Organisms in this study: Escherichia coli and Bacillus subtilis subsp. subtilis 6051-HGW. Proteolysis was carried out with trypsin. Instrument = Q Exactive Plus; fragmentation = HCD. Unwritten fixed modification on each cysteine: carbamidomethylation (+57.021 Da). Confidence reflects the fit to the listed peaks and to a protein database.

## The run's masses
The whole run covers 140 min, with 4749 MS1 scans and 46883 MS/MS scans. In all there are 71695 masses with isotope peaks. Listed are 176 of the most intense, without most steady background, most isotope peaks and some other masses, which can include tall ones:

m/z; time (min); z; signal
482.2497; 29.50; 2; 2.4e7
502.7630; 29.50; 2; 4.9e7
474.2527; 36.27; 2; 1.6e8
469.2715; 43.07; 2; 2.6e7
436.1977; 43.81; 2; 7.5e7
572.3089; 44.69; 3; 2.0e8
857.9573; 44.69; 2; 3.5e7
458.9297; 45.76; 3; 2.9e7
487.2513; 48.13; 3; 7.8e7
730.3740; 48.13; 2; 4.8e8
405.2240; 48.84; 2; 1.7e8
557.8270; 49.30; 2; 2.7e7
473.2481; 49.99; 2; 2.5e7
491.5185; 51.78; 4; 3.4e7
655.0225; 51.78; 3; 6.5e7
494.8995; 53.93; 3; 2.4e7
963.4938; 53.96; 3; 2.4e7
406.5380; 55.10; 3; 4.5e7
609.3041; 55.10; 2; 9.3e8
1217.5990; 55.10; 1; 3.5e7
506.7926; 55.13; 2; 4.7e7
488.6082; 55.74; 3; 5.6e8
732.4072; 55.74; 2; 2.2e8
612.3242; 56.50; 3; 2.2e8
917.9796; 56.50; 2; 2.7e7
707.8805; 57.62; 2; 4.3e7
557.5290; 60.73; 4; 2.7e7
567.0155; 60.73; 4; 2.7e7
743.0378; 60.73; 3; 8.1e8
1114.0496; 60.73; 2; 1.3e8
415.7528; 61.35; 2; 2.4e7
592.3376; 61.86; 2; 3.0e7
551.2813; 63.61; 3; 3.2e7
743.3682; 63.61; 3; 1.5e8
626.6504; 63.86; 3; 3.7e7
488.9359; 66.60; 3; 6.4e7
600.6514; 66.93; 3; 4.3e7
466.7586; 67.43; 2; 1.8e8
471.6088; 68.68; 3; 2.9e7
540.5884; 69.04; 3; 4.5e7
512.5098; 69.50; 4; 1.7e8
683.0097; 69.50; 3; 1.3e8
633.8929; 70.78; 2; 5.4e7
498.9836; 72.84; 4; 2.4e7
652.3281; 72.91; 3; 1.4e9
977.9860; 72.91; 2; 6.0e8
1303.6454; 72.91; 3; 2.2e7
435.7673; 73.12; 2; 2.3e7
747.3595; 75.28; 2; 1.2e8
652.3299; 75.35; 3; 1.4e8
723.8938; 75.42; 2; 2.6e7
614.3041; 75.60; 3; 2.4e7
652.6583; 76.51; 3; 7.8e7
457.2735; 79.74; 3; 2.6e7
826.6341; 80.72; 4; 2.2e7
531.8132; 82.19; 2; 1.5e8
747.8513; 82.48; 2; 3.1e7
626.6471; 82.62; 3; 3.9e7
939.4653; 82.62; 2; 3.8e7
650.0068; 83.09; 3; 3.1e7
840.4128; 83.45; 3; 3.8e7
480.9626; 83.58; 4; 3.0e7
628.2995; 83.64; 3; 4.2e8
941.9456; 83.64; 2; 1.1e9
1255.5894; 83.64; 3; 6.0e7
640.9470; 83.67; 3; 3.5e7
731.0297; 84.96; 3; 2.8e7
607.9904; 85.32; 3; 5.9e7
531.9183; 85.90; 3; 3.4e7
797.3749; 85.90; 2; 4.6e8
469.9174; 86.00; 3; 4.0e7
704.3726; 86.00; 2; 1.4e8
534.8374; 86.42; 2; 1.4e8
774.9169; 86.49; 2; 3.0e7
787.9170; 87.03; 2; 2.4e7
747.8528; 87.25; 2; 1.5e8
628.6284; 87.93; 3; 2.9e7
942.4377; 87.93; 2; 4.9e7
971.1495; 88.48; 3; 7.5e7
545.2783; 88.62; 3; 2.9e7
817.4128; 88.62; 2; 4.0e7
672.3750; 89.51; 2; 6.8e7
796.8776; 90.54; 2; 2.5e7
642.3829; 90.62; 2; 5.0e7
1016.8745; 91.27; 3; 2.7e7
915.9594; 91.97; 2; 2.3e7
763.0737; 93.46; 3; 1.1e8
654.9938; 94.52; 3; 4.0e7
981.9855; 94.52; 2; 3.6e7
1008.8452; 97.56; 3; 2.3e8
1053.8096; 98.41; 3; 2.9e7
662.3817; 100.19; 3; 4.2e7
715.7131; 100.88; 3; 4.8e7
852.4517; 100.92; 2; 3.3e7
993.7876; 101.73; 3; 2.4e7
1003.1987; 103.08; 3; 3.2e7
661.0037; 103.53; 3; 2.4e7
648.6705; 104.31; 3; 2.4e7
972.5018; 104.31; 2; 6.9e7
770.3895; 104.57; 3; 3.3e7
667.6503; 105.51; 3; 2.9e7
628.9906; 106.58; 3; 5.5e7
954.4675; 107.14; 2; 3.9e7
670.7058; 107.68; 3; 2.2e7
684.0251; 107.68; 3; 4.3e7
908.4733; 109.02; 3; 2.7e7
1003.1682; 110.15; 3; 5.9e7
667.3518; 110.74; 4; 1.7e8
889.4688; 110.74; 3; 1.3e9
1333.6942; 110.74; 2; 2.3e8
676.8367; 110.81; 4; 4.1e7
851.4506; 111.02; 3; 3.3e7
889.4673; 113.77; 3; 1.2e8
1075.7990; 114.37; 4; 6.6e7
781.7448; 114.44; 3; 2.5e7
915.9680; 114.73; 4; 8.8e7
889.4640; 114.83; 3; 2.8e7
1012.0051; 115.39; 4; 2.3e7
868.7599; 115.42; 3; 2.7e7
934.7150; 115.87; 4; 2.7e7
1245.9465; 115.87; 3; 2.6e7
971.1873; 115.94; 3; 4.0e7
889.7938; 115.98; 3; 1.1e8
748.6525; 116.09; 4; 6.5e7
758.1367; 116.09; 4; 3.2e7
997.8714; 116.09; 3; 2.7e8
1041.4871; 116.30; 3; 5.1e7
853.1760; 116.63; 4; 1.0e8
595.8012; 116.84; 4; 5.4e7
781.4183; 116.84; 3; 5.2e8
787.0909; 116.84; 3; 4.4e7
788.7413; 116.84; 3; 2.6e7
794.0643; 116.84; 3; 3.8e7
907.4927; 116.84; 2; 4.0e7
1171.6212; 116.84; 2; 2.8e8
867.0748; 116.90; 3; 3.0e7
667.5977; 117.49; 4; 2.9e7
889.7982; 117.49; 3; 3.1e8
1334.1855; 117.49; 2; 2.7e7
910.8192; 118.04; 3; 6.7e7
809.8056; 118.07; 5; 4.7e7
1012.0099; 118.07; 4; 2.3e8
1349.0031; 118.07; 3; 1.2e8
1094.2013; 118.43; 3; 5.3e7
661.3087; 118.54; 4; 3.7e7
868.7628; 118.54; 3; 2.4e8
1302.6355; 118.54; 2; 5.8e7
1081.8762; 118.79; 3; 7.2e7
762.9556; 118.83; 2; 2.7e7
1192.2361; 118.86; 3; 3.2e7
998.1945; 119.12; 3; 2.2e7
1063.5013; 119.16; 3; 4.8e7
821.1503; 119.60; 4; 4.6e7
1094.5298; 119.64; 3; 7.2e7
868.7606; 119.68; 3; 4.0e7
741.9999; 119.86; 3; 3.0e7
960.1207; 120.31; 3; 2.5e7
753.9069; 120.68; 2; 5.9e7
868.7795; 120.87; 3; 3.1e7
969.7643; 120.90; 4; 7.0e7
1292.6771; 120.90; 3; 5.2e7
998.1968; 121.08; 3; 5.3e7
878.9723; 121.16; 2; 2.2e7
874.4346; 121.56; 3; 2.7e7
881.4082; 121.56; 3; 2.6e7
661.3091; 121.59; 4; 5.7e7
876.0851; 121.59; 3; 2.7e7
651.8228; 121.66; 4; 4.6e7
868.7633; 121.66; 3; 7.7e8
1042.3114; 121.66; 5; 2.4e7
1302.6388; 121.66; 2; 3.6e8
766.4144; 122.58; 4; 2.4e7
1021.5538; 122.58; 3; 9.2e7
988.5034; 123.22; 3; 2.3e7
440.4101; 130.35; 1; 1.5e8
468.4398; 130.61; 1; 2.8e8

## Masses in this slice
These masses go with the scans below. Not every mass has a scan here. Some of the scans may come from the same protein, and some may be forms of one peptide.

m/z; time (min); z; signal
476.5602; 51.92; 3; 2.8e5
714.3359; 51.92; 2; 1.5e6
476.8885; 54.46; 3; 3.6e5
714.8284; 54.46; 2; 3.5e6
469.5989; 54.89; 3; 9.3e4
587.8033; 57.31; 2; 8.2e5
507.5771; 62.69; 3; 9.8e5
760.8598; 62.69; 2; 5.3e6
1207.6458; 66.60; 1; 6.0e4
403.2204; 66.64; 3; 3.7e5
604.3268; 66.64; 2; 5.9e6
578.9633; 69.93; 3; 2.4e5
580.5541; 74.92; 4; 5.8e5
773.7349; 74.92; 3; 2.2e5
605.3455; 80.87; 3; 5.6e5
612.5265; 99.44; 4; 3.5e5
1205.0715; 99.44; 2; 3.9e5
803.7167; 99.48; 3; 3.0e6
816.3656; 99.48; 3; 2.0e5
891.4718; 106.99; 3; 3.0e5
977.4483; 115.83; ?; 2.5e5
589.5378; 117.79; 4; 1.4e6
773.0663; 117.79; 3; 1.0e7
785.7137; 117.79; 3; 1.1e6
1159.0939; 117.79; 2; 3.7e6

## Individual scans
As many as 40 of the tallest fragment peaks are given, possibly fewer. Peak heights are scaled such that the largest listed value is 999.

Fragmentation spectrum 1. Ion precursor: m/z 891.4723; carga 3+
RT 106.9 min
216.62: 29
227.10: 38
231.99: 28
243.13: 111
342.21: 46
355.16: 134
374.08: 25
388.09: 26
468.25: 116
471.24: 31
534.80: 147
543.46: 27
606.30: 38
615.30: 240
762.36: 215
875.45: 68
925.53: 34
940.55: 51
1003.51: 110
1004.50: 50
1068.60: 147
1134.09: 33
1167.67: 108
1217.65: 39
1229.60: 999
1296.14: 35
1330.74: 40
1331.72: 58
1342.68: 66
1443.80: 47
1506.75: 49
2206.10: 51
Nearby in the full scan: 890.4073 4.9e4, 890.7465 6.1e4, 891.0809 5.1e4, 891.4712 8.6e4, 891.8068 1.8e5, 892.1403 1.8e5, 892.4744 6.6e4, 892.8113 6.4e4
Top candidate: VQKELDILEVYLPEQLSEEELR, probability 90%
Source protein: Uncharacterized protein YqeY (yqeY, P54464)
Fragment assignments:
y6 762.36
y7 875.45
y8 1003.51
y10 1229.60
y10 2+ 615.30
y11 1342.68
b9 1068.60
b9 2+ 534.80
b10 1167.67
b11 1330.74
b12 1443.80
y10-H2O 2+ 606.30
b4-NH3 468.25
int(PE) 227.10
int(EL) 243.13
int(LDI) 342.21
int(PEQ) 355.16
int(ELDI) 471.24

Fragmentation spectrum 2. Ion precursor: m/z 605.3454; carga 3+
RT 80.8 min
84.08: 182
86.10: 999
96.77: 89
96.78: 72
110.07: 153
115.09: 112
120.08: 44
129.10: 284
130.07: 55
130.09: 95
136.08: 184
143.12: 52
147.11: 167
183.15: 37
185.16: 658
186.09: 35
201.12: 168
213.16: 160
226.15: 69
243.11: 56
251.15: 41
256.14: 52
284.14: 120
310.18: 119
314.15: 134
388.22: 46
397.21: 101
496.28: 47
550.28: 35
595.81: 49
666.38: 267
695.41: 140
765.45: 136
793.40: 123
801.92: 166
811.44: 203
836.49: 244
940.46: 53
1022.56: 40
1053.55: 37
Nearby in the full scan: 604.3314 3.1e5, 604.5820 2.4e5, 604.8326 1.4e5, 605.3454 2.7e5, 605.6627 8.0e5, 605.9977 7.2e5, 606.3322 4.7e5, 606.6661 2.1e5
Top candidate: LPKPTGTPWAVGLSVYK, probability 99%
Source protein: Cell wall-binding protein YqgA (yqgA, P54484)
Fragment assignments:
y1 147.11
y2 310.18
y4 496.28
y6 666.38
y7 765.45
y8 836.49
y9 1022.56
b7 695.41
y1-H2O 129.10
y1-NH3 130.09
b8-NH3 2+ 388.22
a2 183.15
int(LS) 201.12
int(PK) 226.15
int(PW-CO) 256.14
int(PW) 284.14
imm K-NH3 84.08
imm L/I 86.10
imm Y 136.08

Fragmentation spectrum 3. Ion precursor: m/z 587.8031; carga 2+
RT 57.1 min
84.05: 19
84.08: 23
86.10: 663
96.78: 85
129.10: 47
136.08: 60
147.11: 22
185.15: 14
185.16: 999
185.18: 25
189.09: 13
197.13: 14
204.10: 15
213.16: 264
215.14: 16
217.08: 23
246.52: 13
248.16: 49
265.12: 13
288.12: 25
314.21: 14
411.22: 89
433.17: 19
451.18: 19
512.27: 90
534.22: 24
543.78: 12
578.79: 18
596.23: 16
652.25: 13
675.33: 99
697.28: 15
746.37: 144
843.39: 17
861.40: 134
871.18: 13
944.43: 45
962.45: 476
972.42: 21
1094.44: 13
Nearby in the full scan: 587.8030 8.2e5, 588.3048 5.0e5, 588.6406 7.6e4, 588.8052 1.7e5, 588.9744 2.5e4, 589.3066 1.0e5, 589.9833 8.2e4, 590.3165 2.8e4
Top candidate: VITDAYTYTK, probability 99%
Source protein: Cell wall-binding protein YqgA (yqgA, P54484)
Fragment assignments:
y1 147.11
y2 248.16
y3 411.22
y4 512.27
y5 675.33
y6 746.37
y7 861.40
y8 962.45
b2 213.16
b3 314.21
y1-H2O 129.10
y7-H2O 843.39
y8-H2O 944.43
a2 185.16
int(TD-CO) 189.09
int(IT-H2O) 197.13
int(IT) 215.14
int(TD) 217.08
int(YT) 265.12
int(TDA) 288.12
int(TDAY) 451.18
imm K-NH3 84.08
imm L/I 86.10
imm Y 136.08

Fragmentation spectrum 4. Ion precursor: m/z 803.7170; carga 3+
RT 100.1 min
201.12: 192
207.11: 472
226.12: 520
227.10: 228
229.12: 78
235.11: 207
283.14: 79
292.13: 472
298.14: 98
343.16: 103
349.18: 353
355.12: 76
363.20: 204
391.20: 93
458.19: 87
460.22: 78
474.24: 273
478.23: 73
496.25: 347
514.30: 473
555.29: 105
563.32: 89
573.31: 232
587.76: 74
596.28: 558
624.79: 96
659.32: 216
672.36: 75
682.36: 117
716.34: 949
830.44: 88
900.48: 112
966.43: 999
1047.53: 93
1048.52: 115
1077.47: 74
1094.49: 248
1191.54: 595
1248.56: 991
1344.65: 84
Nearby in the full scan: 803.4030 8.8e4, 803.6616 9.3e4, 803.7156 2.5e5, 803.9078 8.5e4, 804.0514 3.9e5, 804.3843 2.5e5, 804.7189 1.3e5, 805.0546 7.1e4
Top candidate: SFGVSIVEGGDIGPQYSGYFSSR, probability 99%
Source protein: Cell wall-binding protein YqgA (yqgA, P54484)
Fragment assignments:
y3 349.18
y4 496.25
y5 659.32
y6 716.34
y8 966.43
y9 1094.49
y10 1191.54
y10 2+ 596.28
y11 1248.56
y11 2+ 624.79
b2 235.11
b3 292.13
b4 391.20
b5 478.23
y9-NH3 1077.47
y10-NH3 2+ 587.76
b5-H2O 460.22
b6-H2O 573.31
a2 207.11
a4 363.20
int(SI) 201.12
int(PQ) 226.12
int(VE) 229.12
int(GPQ) 283.14
int(VEGG) 343.16

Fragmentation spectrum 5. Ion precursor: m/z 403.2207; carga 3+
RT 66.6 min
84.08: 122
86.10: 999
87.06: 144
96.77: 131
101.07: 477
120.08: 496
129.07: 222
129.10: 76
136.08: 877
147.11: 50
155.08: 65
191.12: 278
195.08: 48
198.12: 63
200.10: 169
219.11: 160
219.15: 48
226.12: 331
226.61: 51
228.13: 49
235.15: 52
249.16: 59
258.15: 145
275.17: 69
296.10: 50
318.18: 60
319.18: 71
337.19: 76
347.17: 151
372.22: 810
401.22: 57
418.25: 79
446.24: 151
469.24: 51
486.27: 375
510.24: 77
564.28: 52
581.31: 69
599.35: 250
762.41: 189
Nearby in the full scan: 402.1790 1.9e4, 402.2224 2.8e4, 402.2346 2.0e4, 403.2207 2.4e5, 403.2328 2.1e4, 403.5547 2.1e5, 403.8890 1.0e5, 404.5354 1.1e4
Top candidate: GAAFVYINPQK, probability 99%
Source protein: Cell wall-binding protein YqgA (yqgA, P54484)
Fragment assignments:
y1 147.11
y2 275.17
y3 372.22
y4 486.27
y5 599.35
y6 762.41
b2 129.07
b3 200.10
b4 347.17
b5 446.24
y1-H2O 129.10
y2-NH3 258.15
y4-NH3 469.24
a2 101.07
a4 319.18
a5 418.25
int(AF-CO) 191.12
int(PQ-CO) 198.12
int(AF) 219.11
int(PQ) 226.12
int(IN) 228.13
int(AFV) 318.18
imm K-NH3 84.08
imm L/I 86.10
imm N 87.06
imm F 120.08
imm Y 136.08

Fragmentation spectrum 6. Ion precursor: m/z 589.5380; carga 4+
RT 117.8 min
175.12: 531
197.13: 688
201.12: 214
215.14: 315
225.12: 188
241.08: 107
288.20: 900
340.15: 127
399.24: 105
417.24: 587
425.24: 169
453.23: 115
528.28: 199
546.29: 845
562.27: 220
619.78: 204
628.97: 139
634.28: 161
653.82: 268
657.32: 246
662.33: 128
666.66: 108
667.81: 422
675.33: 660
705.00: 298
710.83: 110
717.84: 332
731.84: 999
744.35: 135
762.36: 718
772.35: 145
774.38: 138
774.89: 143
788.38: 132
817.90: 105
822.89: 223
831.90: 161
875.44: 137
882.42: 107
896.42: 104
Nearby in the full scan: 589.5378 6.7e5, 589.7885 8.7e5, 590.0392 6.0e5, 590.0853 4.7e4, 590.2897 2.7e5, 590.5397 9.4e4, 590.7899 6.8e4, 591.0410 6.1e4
Top candidate: ELDILEVYLPEQLSEEELR + a calcium ion in place of two protons (+37.947 Da) (site open), probability 90%
Source protein: Uncharacterized protein YqeY (yqeY, P54464)
Fragment assignments:
y1 175.12
y2 288.20
y3 417.24
y4 546.29
y5 675.33
y6 762.36
y7 875.44
y10 2+ 634.28
y12 2+ 772.35
y3-H2O 399.24
y4-H2O 528.28
y5-H2O 657.32
y6-H2O 744.35
b2-H2O 225.12
b3-H2O 340.15
b4-H2O 453.23
a2 215.14
int(LS) 201.12

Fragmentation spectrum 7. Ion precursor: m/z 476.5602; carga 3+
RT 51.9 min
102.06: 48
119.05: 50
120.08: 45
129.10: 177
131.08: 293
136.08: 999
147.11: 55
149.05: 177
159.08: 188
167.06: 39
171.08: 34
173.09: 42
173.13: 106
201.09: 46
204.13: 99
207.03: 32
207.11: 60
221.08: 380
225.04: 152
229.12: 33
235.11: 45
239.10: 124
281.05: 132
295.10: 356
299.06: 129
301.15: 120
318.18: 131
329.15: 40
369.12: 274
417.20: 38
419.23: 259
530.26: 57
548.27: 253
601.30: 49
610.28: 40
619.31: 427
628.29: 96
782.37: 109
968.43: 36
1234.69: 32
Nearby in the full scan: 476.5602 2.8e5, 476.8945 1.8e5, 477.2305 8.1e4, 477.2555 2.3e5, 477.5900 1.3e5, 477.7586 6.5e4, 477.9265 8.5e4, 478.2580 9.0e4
Top candidate: SATSIDAYAETNGK, probability 99%
Source protein: Cell wall-binding protein YqgA (yqgA, P54484)
Fragment assignments:
y1 147.11
y2 204.13
y3 318.18
y4 419.23
y5 548.27
y6 619.31
y7 782.37
y9 968.43
b2 159.08
y1-H2O 129.10
y3-NH3 301.15
y5-H2O 530.26
y6-H2O 601.30
b4-H2O 329.15
b7-H2O 628.29
a2 131.08
int(AT) 173.09
int(AE) 201.09
int(AY-CO) 207.11
int(ID) 229.12
int(AY) 235.11
imm E 102.06
imm Y 136.08

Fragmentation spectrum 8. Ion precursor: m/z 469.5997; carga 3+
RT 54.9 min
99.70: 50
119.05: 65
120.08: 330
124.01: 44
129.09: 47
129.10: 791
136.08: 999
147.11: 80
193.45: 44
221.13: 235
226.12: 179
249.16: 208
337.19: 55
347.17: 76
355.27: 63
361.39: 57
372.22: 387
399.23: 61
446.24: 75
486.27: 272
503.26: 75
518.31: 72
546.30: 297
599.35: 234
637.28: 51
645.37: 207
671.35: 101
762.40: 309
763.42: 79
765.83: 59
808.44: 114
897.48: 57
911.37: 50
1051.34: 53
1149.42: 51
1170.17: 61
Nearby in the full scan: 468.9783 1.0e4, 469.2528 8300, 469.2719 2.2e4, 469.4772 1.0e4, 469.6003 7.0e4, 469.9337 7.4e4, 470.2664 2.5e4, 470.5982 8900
Compared with scan 5, this peptide measures about 199.14 Da heavier. Recurring here: that scan's y1, y3, y4 and y5. Shifted by that mass: scan 5's b3 to 399.23 (b5 here), b4 to 546.30 (b6 here), b5 to 645.37 (b7 here).
Top candidate: AKGAAFVYINPQK, probability 99%
Source protein: Cell wall-binding protein YqgA (yqgA, P54484)
Fragment assignments:
y1 147.11
y3 372.22
y4 486.27
y5 599.35
b5 399.23
b6 546.30
b7 645.37
b8 808.44
y1-H2O 129.10
b3-H2O 2+ 120.08
a6 518.31
int(PQ) 226.12
int(GAAF) 347.17
imm Y 136.08

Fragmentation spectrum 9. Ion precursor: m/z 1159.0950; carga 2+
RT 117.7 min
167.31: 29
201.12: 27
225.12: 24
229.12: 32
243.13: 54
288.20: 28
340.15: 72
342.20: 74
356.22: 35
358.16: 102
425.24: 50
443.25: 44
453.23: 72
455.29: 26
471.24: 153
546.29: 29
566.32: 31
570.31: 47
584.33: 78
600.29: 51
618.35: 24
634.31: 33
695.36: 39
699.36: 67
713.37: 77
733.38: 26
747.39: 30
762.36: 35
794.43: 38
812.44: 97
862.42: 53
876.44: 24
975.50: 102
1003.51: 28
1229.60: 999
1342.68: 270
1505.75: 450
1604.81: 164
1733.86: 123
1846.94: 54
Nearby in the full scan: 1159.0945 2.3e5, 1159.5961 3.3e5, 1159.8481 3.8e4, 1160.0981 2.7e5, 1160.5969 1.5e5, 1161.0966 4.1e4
Relative to scan 6, this peptide measures about 37.95 Da lighter. Recurring here: scan 6's y2, y4 and y6.
Top candidate: ELDILEVYLPEQLSEEELR, probability 99%
Source protein: Uncharacterized protein YqeY (yqeY, P54464)
Fragment assignments:
y2 288.20
y4 546.29
y6 762.36
y8 1003.51
y10 1229.60
y11 1342.68
y12 1505.75
y13 1604.81
y14 1733.86
y15 1846.94
b2 243.13
b3 358.16
b4 471.24
b5 584.33
b6 713.37
b7 812.44
b8 975.50
b2-H2O 225.12
b3-H2O 340.15
b4-H2O 453.23
b5-H2O 566.32
b6-H2O 695.36
b7-H2O 794.43
a4 443.25
int(LS) 201.12
int(LD) 229.12
int(LDI) 342.20
int(ILE) 356.22
int(LDIL) 455.29

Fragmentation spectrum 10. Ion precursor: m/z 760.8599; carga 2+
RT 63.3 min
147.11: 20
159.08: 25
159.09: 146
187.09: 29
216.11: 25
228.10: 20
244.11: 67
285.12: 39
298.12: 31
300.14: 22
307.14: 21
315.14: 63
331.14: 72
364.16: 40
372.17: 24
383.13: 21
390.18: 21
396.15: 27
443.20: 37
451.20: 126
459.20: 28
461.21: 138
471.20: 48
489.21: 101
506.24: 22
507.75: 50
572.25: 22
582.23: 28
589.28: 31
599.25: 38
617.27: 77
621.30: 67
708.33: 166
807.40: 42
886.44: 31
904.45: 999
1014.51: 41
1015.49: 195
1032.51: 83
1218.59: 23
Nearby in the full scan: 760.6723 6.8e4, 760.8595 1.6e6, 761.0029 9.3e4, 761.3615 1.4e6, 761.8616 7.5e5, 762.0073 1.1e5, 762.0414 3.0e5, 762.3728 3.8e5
Top candidate: ASSGWQPVSGISGCK, probability 99%
Source protein: Cell wall-binding protein YqgA (yqgA, P54484)
Fragment assignments:
y1 147.11
y2 307.14
y3 364.16
y4 451.20
y6 621.30
y7 708.33
y8 807.40
y9 904.45
y10 1032.51
y11 1218.59
b2 159.08
b5 489.21
b6 617.27
y9-H2O 886.44
y10-H2O 1014.51
y10-NH3 1015.49
y10-H2O 2+ 507.75
b3-H2O 228.10
b4-H2O 285.12
b5-H2O 471.20
b6-H2O 599.25
a5 461.21
a6 589.28
int(GW-CO) 216.11
int(GW) 244.11
int(WQ) 315.14
int(SGW) 331.14
int(GWQ) 372.17
int(SGWQ) 459.20
imm W 159.09

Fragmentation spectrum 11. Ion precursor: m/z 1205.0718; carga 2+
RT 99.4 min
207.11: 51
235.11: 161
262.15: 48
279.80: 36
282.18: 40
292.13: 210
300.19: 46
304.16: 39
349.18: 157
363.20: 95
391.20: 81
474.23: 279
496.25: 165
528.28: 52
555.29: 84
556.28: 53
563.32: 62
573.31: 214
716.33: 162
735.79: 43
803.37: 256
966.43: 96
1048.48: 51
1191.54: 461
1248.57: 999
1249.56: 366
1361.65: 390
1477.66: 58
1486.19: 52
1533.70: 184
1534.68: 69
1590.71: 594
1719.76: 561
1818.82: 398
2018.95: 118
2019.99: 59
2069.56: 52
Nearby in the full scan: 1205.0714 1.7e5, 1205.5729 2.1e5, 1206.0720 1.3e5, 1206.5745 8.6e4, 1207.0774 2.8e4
Same neutral mass as scan 4, at another charge. The peaks in common include scan 4's b3, b4, y3, y4, y6, y8, y10 and y11.
Top candidate: SFGVSIVEGGDIGPQYSGYFSSR, probability 99%
Source protein: Cell wall-binding protein YqgA (yqgA, P54484)
Fragment assignments:
y2 262.15
y3 349.18
y4 496.25
y6 716.33
y7 803.37
y8 966.43
y10 1191.54
y11 1248.57
y12 1361.65
y14 1533.70
y15 1590.71
y16 1719.76
y17 1818.82
y19 2018.95
b2 235.11
b3 292.13
b4 391.20
b6-H2O 573.31
a2 207.11
a4 363.20
int(VSI-H2O) 282.18
int(VSI) 300.19
int(FGV) 304.16

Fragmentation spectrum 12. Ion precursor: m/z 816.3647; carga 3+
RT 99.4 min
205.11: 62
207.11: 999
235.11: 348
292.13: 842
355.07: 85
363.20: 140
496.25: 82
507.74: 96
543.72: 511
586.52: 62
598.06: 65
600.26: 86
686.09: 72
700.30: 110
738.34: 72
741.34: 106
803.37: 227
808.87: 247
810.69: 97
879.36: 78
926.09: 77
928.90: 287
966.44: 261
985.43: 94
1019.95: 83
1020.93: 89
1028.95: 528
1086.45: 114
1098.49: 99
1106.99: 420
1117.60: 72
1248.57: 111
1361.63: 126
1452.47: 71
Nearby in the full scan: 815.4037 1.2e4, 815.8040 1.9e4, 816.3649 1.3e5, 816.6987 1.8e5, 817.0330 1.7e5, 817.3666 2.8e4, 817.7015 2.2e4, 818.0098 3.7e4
Against scan 4, the neutral mass is about 37.94 Da heavier. Recurring here: that scan's b2, b3, y4, y8 and y11.
Top candidate: SFGVSIVEGGDIGPQYSGYFSSR with a calcium ion in place of two protons (+37.947 Da) (unlocalised), probability 90%
Source protein: Cell wall-binding protein YqgA (yqgA, P54484)
Fragment assignments:
y4 496.25
y7 803.37
y8 966.44
y11 1248.57
y12 1361.63
y16 2+ 879.36
y17 2+ 928.90
y18 2+ 985.43
y19 2+ 1028.95
y21 2+ 1106.99
y21 3+ 738.34
b2 235.11
b3 292.13
b11 1086.45
y19-H2O 2+ 1019.95
y21-NH3 2+ 1098.49
a2 207.11
prec-NH3 3+ 810.69

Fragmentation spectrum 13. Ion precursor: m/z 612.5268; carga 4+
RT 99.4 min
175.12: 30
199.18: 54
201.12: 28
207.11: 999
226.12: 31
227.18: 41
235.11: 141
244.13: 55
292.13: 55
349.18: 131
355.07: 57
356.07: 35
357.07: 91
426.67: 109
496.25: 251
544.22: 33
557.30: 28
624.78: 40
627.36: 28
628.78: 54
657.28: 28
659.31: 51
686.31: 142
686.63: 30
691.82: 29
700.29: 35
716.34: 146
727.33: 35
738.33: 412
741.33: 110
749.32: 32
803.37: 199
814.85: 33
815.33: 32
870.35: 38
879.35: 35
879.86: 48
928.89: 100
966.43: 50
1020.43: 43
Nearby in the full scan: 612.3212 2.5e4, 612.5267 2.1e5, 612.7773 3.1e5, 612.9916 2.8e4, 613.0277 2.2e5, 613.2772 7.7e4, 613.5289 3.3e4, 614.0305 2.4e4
Same neutral mass as scan 12, in a different charge state and at about the same time. A modification may sit on another residue here, which would move the fragments between the two sites. Recurring here: that scan's b2, b3, y4, y7, y8, y16 2+ and y17 2+.
Top candidate: SFGVSIVEGGDIGPQYSGYFSSR plus a calcium ion in place of two protons (+37.947 Da), site not determined, probability 90%
Source protein: Cell wall-binding protein YqgA (yqgA, P54484)
Fragment assignments:
y1 175.12
y3 349.18
y4 496.25
y5 659.31
y6 716.34
y7 803.37
y8 966.43
y11 2+ 624.78
y15 2+ 814.85
y16 2+ 879.35
y17 2+ 928.89
b2 235.11
b3 292.13
y16-H2O 2+ 870.35
y19-NH3 2+ 1020.43
a2 207.11
int(SI) 201.12
int(PQ) 226.12
int(GVS) 244.13
y16 2+ iso1 879.86

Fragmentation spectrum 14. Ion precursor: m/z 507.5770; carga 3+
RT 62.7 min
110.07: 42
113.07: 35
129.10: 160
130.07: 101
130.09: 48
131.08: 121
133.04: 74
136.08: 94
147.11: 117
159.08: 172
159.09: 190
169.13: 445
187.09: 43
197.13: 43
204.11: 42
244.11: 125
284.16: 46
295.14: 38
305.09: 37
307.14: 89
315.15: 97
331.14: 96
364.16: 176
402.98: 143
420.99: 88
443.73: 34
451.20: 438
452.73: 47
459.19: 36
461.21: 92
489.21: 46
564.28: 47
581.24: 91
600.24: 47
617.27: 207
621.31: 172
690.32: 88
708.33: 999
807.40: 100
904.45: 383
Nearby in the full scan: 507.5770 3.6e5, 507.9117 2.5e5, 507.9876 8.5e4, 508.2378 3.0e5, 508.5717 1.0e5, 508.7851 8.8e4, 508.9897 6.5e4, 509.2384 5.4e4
Same neutral mass as scan 10, at another charge. The peaks in common include scan 10's y1, y2, y3, y4, y6, y7, y8 and y9.
Top candidate: ASSGWQPVSGISGCK, probability 99%
Source protein: Cell wall-binding protein YqgA (yqgA, P54484)
Fragment assignments:
y1 147.11
y2 307.14
y3 364.16
y4 451.20
y5 564.28
y6 621.31
y7 708.33
y8 807.40
y9 904.45
y9 2+ 452.73
b2 159.08
b5 489.21
b6 617.27
y1-H2O 129.10
y1-NH3 130.09
y7-H2O 690.32
y9-H2O 2+ 443.73
b6-NH3 600.24
a2 131.08
a5 461.21
int(PV-CO) 169.13
int(PV) 197.13
int(GW) 244.11
int(PVS) 284.16
int(SGC) 305.09
int(WQ) 315.15
int(SGW) 331.14
imm C(cam) 133.04
imm W 159.09

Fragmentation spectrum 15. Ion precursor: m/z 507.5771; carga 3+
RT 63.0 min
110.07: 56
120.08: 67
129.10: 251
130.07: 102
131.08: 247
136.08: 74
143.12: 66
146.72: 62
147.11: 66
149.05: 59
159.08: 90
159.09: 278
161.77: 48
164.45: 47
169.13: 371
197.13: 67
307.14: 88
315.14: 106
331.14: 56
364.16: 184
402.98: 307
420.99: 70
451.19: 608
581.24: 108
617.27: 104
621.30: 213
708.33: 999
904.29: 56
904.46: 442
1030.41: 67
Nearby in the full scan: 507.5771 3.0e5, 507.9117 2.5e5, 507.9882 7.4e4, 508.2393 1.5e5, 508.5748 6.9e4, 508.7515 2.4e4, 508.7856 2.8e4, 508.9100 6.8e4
The same precursor as scan 14 and at about the same time. Shared peaks include that scan's b6, y1, y2, y3, y4, y6, y7 and y9.
Top candidate: ASSGWQPVSGISGCK, probability 99%
Source protein: Cell wall-binding protein YqgA (yqgA, P54484)
Fragment assignments:
y1 147.11
y2 307.14
y3 364.16
y4 451.19
y6 621.30
y7 708.33
y9 904.46
b2 159.08
b6 617.27
y1-H2O 129.10
a2 131.08
int(PV-CO) 169.13
int(PV) 197.13
int(WQ) 315.14
int(SGW) 331.14
imm W 159.09

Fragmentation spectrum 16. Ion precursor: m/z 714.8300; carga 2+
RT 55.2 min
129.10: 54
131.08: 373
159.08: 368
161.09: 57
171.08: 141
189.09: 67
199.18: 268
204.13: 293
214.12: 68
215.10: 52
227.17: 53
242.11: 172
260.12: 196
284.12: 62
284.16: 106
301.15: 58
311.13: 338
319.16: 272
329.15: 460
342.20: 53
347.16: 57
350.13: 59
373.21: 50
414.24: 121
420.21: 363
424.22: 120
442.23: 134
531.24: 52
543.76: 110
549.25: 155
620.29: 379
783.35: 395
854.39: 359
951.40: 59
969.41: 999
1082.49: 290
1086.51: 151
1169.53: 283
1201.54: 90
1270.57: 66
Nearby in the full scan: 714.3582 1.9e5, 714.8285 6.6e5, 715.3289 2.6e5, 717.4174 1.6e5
Against scan 7, this peptide measures about 0.99 Da heavier. Shared peaks include scan 7's b2 and y2. Moved by the same mass: that scan's y3 to 319.16, y4 to 420.21, y5 to 549.25, y6 to 620.29, y7 to 783.35.
Top candidate: SATSIDAYAETN(deam)GK, probability 99%
Source protein: Cell wall-binding protein YqgA (yqgA, P54484)
Fragment assignments:
y2 204.13
y3 319.16
y4 420.21
y5 549.25
y6 620.29
y7 783.35
y8 854.39
y9 969.41
y10 1082.49
y11 1169.53
y12 1270.57
b2 159.08
b3 260.12
b4 347.16
y1-H2O 129.10
y3-H2O 301.15
y5-H2O 531.24
y9-H2O 951.40
b3-H2O 242.11
b4-H2O 329.15
b5-H2O 442.23
a2 131.08
int(TS-CO) 161.09
int(TS-H2O) 171.08
int(TS) 189.09
int(DAY) 350.13
int(ATSI) 373.21

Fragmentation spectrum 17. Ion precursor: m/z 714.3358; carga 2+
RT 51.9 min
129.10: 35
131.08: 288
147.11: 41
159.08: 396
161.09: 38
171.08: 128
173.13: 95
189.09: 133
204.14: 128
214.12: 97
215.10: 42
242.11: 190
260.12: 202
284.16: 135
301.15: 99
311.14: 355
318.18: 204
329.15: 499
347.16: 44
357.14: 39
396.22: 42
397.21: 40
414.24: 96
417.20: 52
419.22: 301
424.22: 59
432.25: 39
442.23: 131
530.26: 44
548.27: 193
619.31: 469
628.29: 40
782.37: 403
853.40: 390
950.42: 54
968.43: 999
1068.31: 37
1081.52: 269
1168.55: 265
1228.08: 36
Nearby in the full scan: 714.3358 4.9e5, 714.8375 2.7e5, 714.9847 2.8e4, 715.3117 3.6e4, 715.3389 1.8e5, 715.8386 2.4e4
Same neutral mass as scan 7, in a different charge state and at about the same time. Recurring here: that scan's y1, y2, y3, y4, y5, y6, y7 and y9.
Top candidate: SATSIDAYAETNGK, probability 99%
Source protein: Cell wall-binding protein YqgA (yqgA, P54484)
Fragment assignments:
y1 147.11
y2 204.14
y3 318.18
y4 419.22
y5 548.27
y6 619.31
y7 782.37
y8 853.40
y9 968.43
y10 1081.52
y11 1168.55
b2 159.08
b3 260.12
b4 347.16
y1-H2O 129.10
y3-NH3 301.15
y5-H2O 530.26
y9-H2O 950.42
b3-H2O 242.11
b4-H2O 329.15
b5-H2O 442.23
b7-H2O 628.29
a2 131.08
int(TS-CO) 161.09
int(TS-H2O) 171.08
int(TS) 189.09
int(TSID) 417.20

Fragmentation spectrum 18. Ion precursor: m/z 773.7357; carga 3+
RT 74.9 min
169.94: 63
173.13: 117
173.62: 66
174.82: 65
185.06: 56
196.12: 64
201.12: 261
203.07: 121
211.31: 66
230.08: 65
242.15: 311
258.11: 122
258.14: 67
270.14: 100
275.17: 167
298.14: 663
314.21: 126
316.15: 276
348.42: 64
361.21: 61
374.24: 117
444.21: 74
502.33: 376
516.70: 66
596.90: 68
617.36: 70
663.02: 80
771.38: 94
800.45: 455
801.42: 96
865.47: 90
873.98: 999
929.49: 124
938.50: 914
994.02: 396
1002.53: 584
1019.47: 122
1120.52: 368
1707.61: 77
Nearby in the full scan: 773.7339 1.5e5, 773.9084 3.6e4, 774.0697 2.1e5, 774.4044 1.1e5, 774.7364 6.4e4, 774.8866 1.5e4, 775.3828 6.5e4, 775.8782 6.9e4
Top candidate: DSLQEFSNANRLDLVDKVQK, probability 90%
Source protein: Uncharacterized protein YqeY (yqeY, P54464)
Fragment assignments:
y2 275.17
y3 374.24
y4 502.33
y5 617.36
y14 2+ 800.45
y15 2+ 873.98
y16 2+ 938.50
y17 2+ 1002.53
b2 203.07
b3 316.15
b4 444.21
y2-NH3 258.14
y15-NH3 2+ 865.47
y16-H2O 2+ 929.49
y17-NH3 2+ 994.02
b2-H2O 185.06
b3-H2O 298.14
int(SL-CO) 173.13
int(SL) 201.12
int(LQ) 242.15
int(QE) 258.11

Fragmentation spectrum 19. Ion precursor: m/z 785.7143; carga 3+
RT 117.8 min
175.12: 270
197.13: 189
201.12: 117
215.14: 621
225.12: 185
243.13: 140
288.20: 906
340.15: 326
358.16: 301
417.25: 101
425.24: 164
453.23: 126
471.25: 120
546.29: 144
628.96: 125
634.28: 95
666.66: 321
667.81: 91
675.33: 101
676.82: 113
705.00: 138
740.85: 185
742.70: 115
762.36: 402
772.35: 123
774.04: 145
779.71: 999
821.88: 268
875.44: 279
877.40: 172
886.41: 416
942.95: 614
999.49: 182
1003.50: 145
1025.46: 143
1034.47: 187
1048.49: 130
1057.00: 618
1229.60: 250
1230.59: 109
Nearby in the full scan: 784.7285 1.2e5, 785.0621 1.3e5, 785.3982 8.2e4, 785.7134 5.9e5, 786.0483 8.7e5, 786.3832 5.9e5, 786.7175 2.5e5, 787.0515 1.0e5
Top candidate: unknown

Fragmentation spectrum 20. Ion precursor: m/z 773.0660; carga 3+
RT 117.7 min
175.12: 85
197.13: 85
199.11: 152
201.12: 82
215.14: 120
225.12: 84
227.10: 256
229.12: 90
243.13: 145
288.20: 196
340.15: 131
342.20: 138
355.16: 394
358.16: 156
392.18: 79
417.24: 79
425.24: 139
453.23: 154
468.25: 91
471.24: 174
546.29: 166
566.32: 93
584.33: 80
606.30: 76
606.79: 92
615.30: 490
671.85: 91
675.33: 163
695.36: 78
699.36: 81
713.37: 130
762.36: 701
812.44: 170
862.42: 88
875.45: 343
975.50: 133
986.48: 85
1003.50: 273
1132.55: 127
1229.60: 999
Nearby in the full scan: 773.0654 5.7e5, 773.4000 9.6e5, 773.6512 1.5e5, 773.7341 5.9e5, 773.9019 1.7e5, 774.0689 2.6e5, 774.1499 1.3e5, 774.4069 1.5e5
The same neutral mass as scan 9, in a different charge state and at about the same time. Shared peaks include that scan's b6, b7, b8, y2, y4, y6, y8 and y10.
Top candidate: ELDILEVYLPEQLSEEELR, probability 99%
Source protein: Uncharacterized protein YqeY (yqeY, P54464)
Fragment assignments:
y1 175.12
y2 288.20
y3 417.24
y4 546.29
y5 675.33
y6 762.36
y7 875.45
y8 1003.50
y9 1132.55
y10 1229.60
y10 2+ 615.30
y11 2+ 671.85
b2 243.13
b3 358.16
b4 471.24
b5 584.33
b6 713.37
b7 812.44
b8 975.50
y8-NH3 986.48
y10-H2O 2+ 606.30
y10-NH3 2+ 606.79
b2-H2O 225.12
b3-H2O 340.15
b4-H2O 453.23
b5-H2O 566.32
b6-H2O 695.36
a2 215.14
int(PE-CO) 199.11
int(LS) 201.12
int(PE) 227.10
int(LD) 229.12
int(LDI) 342.20
int(PEQ) 355.16
int(EVY) 392.18
int(LPEQ) 468.25

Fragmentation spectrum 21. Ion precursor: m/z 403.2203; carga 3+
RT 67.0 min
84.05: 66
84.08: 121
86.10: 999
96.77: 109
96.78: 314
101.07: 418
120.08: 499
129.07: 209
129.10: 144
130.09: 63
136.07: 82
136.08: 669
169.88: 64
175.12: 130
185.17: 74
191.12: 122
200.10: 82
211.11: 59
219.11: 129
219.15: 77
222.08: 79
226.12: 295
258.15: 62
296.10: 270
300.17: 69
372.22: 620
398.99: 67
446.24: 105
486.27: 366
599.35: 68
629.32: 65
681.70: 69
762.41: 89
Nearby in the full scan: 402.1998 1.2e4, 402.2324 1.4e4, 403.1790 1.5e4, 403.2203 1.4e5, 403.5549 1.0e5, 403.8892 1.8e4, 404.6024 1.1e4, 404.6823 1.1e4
Same precursor as scan 5 and at about the same time. The peaks in common include scan 5's b2, b3, b5, y3, y4, y5 and y6.
Top candidate: GAAFVYINPQK, probability 99%
Source protein: Cell wall-binding protein YqgA (yqgA, P54484)
Fragment assignments:
y3 372.22
y4 486.27
y5 599.35
y6 762.41
b2 129.07
b3 200.10
b5 446.24
y1-H2O 129.10
y1-NH3 130.09
y2-NH3 258.15
a2 101.07
int(AF-CO) 191.12
int(AF) 219.11
int(PQ) 226.12
imm Q-NH3 84.05
imm K-NH3 84.08
imm L/I 86.10
imm F 120.08
imm Y 136.08

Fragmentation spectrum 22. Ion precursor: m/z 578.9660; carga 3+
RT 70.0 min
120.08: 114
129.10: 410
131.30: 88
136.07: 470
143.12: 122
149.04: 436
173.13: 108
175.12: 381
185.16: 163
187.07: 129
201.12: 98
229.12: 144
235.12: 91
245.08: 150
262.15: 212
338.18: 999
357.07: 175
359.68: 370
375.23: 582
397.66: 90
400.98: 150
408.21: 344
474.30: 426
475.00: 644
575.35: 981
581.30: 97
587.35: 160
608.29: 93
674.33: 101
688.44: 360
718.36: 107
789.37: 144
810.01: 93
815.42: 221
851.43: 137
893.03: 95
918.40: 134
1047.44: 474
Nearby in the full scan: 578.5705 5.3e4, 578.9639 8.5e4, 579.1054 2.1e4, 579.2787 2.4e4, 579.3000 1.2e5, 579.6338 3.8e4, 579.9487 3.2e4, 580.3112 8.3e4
Top candidate: KDSLTEDEELTVLSR, probability 99%
Source protein: Uncharacterized protein YqeY (yqeY, P54464)
Fragment assignments:
y1 175.12
y2 262.15
y3 375.23
y4 474.30
y5 575.35
y6 688.44
b6 674.33
b7 789.37
b8 918.40
b9 1047.44

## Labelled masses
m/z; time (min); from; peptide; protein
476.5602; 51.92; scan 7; SATSIDAYAETNGK; yqgA
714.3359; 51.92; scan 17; SATSIDAYAETNGK; yqgA
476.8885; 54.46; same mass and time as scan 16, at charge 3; SATSIDAYAETN(deam)GK; yqgA
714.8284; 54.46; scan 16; SATSIDAYAETN(deam)GK; yqgA
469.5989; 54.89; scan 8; AKGAAFVYINPQK; yqgA
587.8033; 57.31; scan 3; VITDAYTYTK; yqgA
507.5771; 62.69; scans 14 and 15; ASSGWQPVSGISGCK; yqgA
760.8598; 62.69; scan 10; ASSGWQPVSGISGCK; yqgA
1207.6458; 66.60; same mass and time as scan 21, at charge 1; GAAFVYINPQK; yqgA
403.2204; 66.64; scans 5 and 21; GAAFVYINPQK; yqgA
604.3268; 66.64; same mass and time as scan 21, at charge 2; GAAFVYINPQK; yqgA
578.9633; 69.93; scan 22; KDSLTEDEELTVLSR; yqeY
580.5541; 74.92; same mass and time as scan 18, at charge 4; DSLQEFSNANRLDLVDKVQK; yqeY
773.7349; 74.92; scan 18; DSLQEFSNANRLDLVDKVQK; yqeY
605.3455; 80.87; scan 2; LPKPTGTPWAVGLSVYK; yqgA
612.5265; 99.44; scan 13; SFGVSIVEGGDIGPQYSGYFSSR plus a calcium ion in place of two protons (+37.947 Da), site not determined; yqgA
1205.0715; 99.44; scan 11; SFGVSIVEGGDIGPQYSGYFSSR; yqgA
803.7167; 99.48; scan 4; SFGVSIVEGGDIGPQYSGYFSSR; yqgA
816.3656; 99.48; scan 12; SFGVSIVEGGDIGPQYSGYFSSR and a calcium ion in place of two protons (+37.947 Da), position not fixed by the fragments; yqgA
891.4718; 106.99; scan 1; VQKELDILEVYLPEQLSEEELR; yqeY
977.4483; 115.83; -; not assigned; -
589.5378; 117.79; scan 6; ELDILEVYLPEQLSEEELR and a calcium ion in place of two protons (+37.947 Da), position not fixed by the fragments; yqeY
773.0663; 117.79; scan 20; ELDILEVYLPEQLSEEELR; yqeY
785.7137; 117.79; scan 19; not assigned; -
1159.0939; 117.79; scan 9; ELDILEVYLPEQLSEEELR; yqeY

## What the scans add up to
- Scans 1, 6, 9, 18, 20 and 22: 4 peptides of Uncharacterized protein YqeY (yqeY, P54464). These scans cover residues 42-56 and 63-101 of its 148 residues.
- Scans 2, 3, 4, 5, 7, 8, 10, 11, 12, 13, 14, 15, 16, 17 and 21: 7 peptides of Cell wall-binding protein YqgA (yqgA, P54484). These scans cover residues 29-43, 46-69, 77-99, 110-126 and 129-141 of its 142 residues.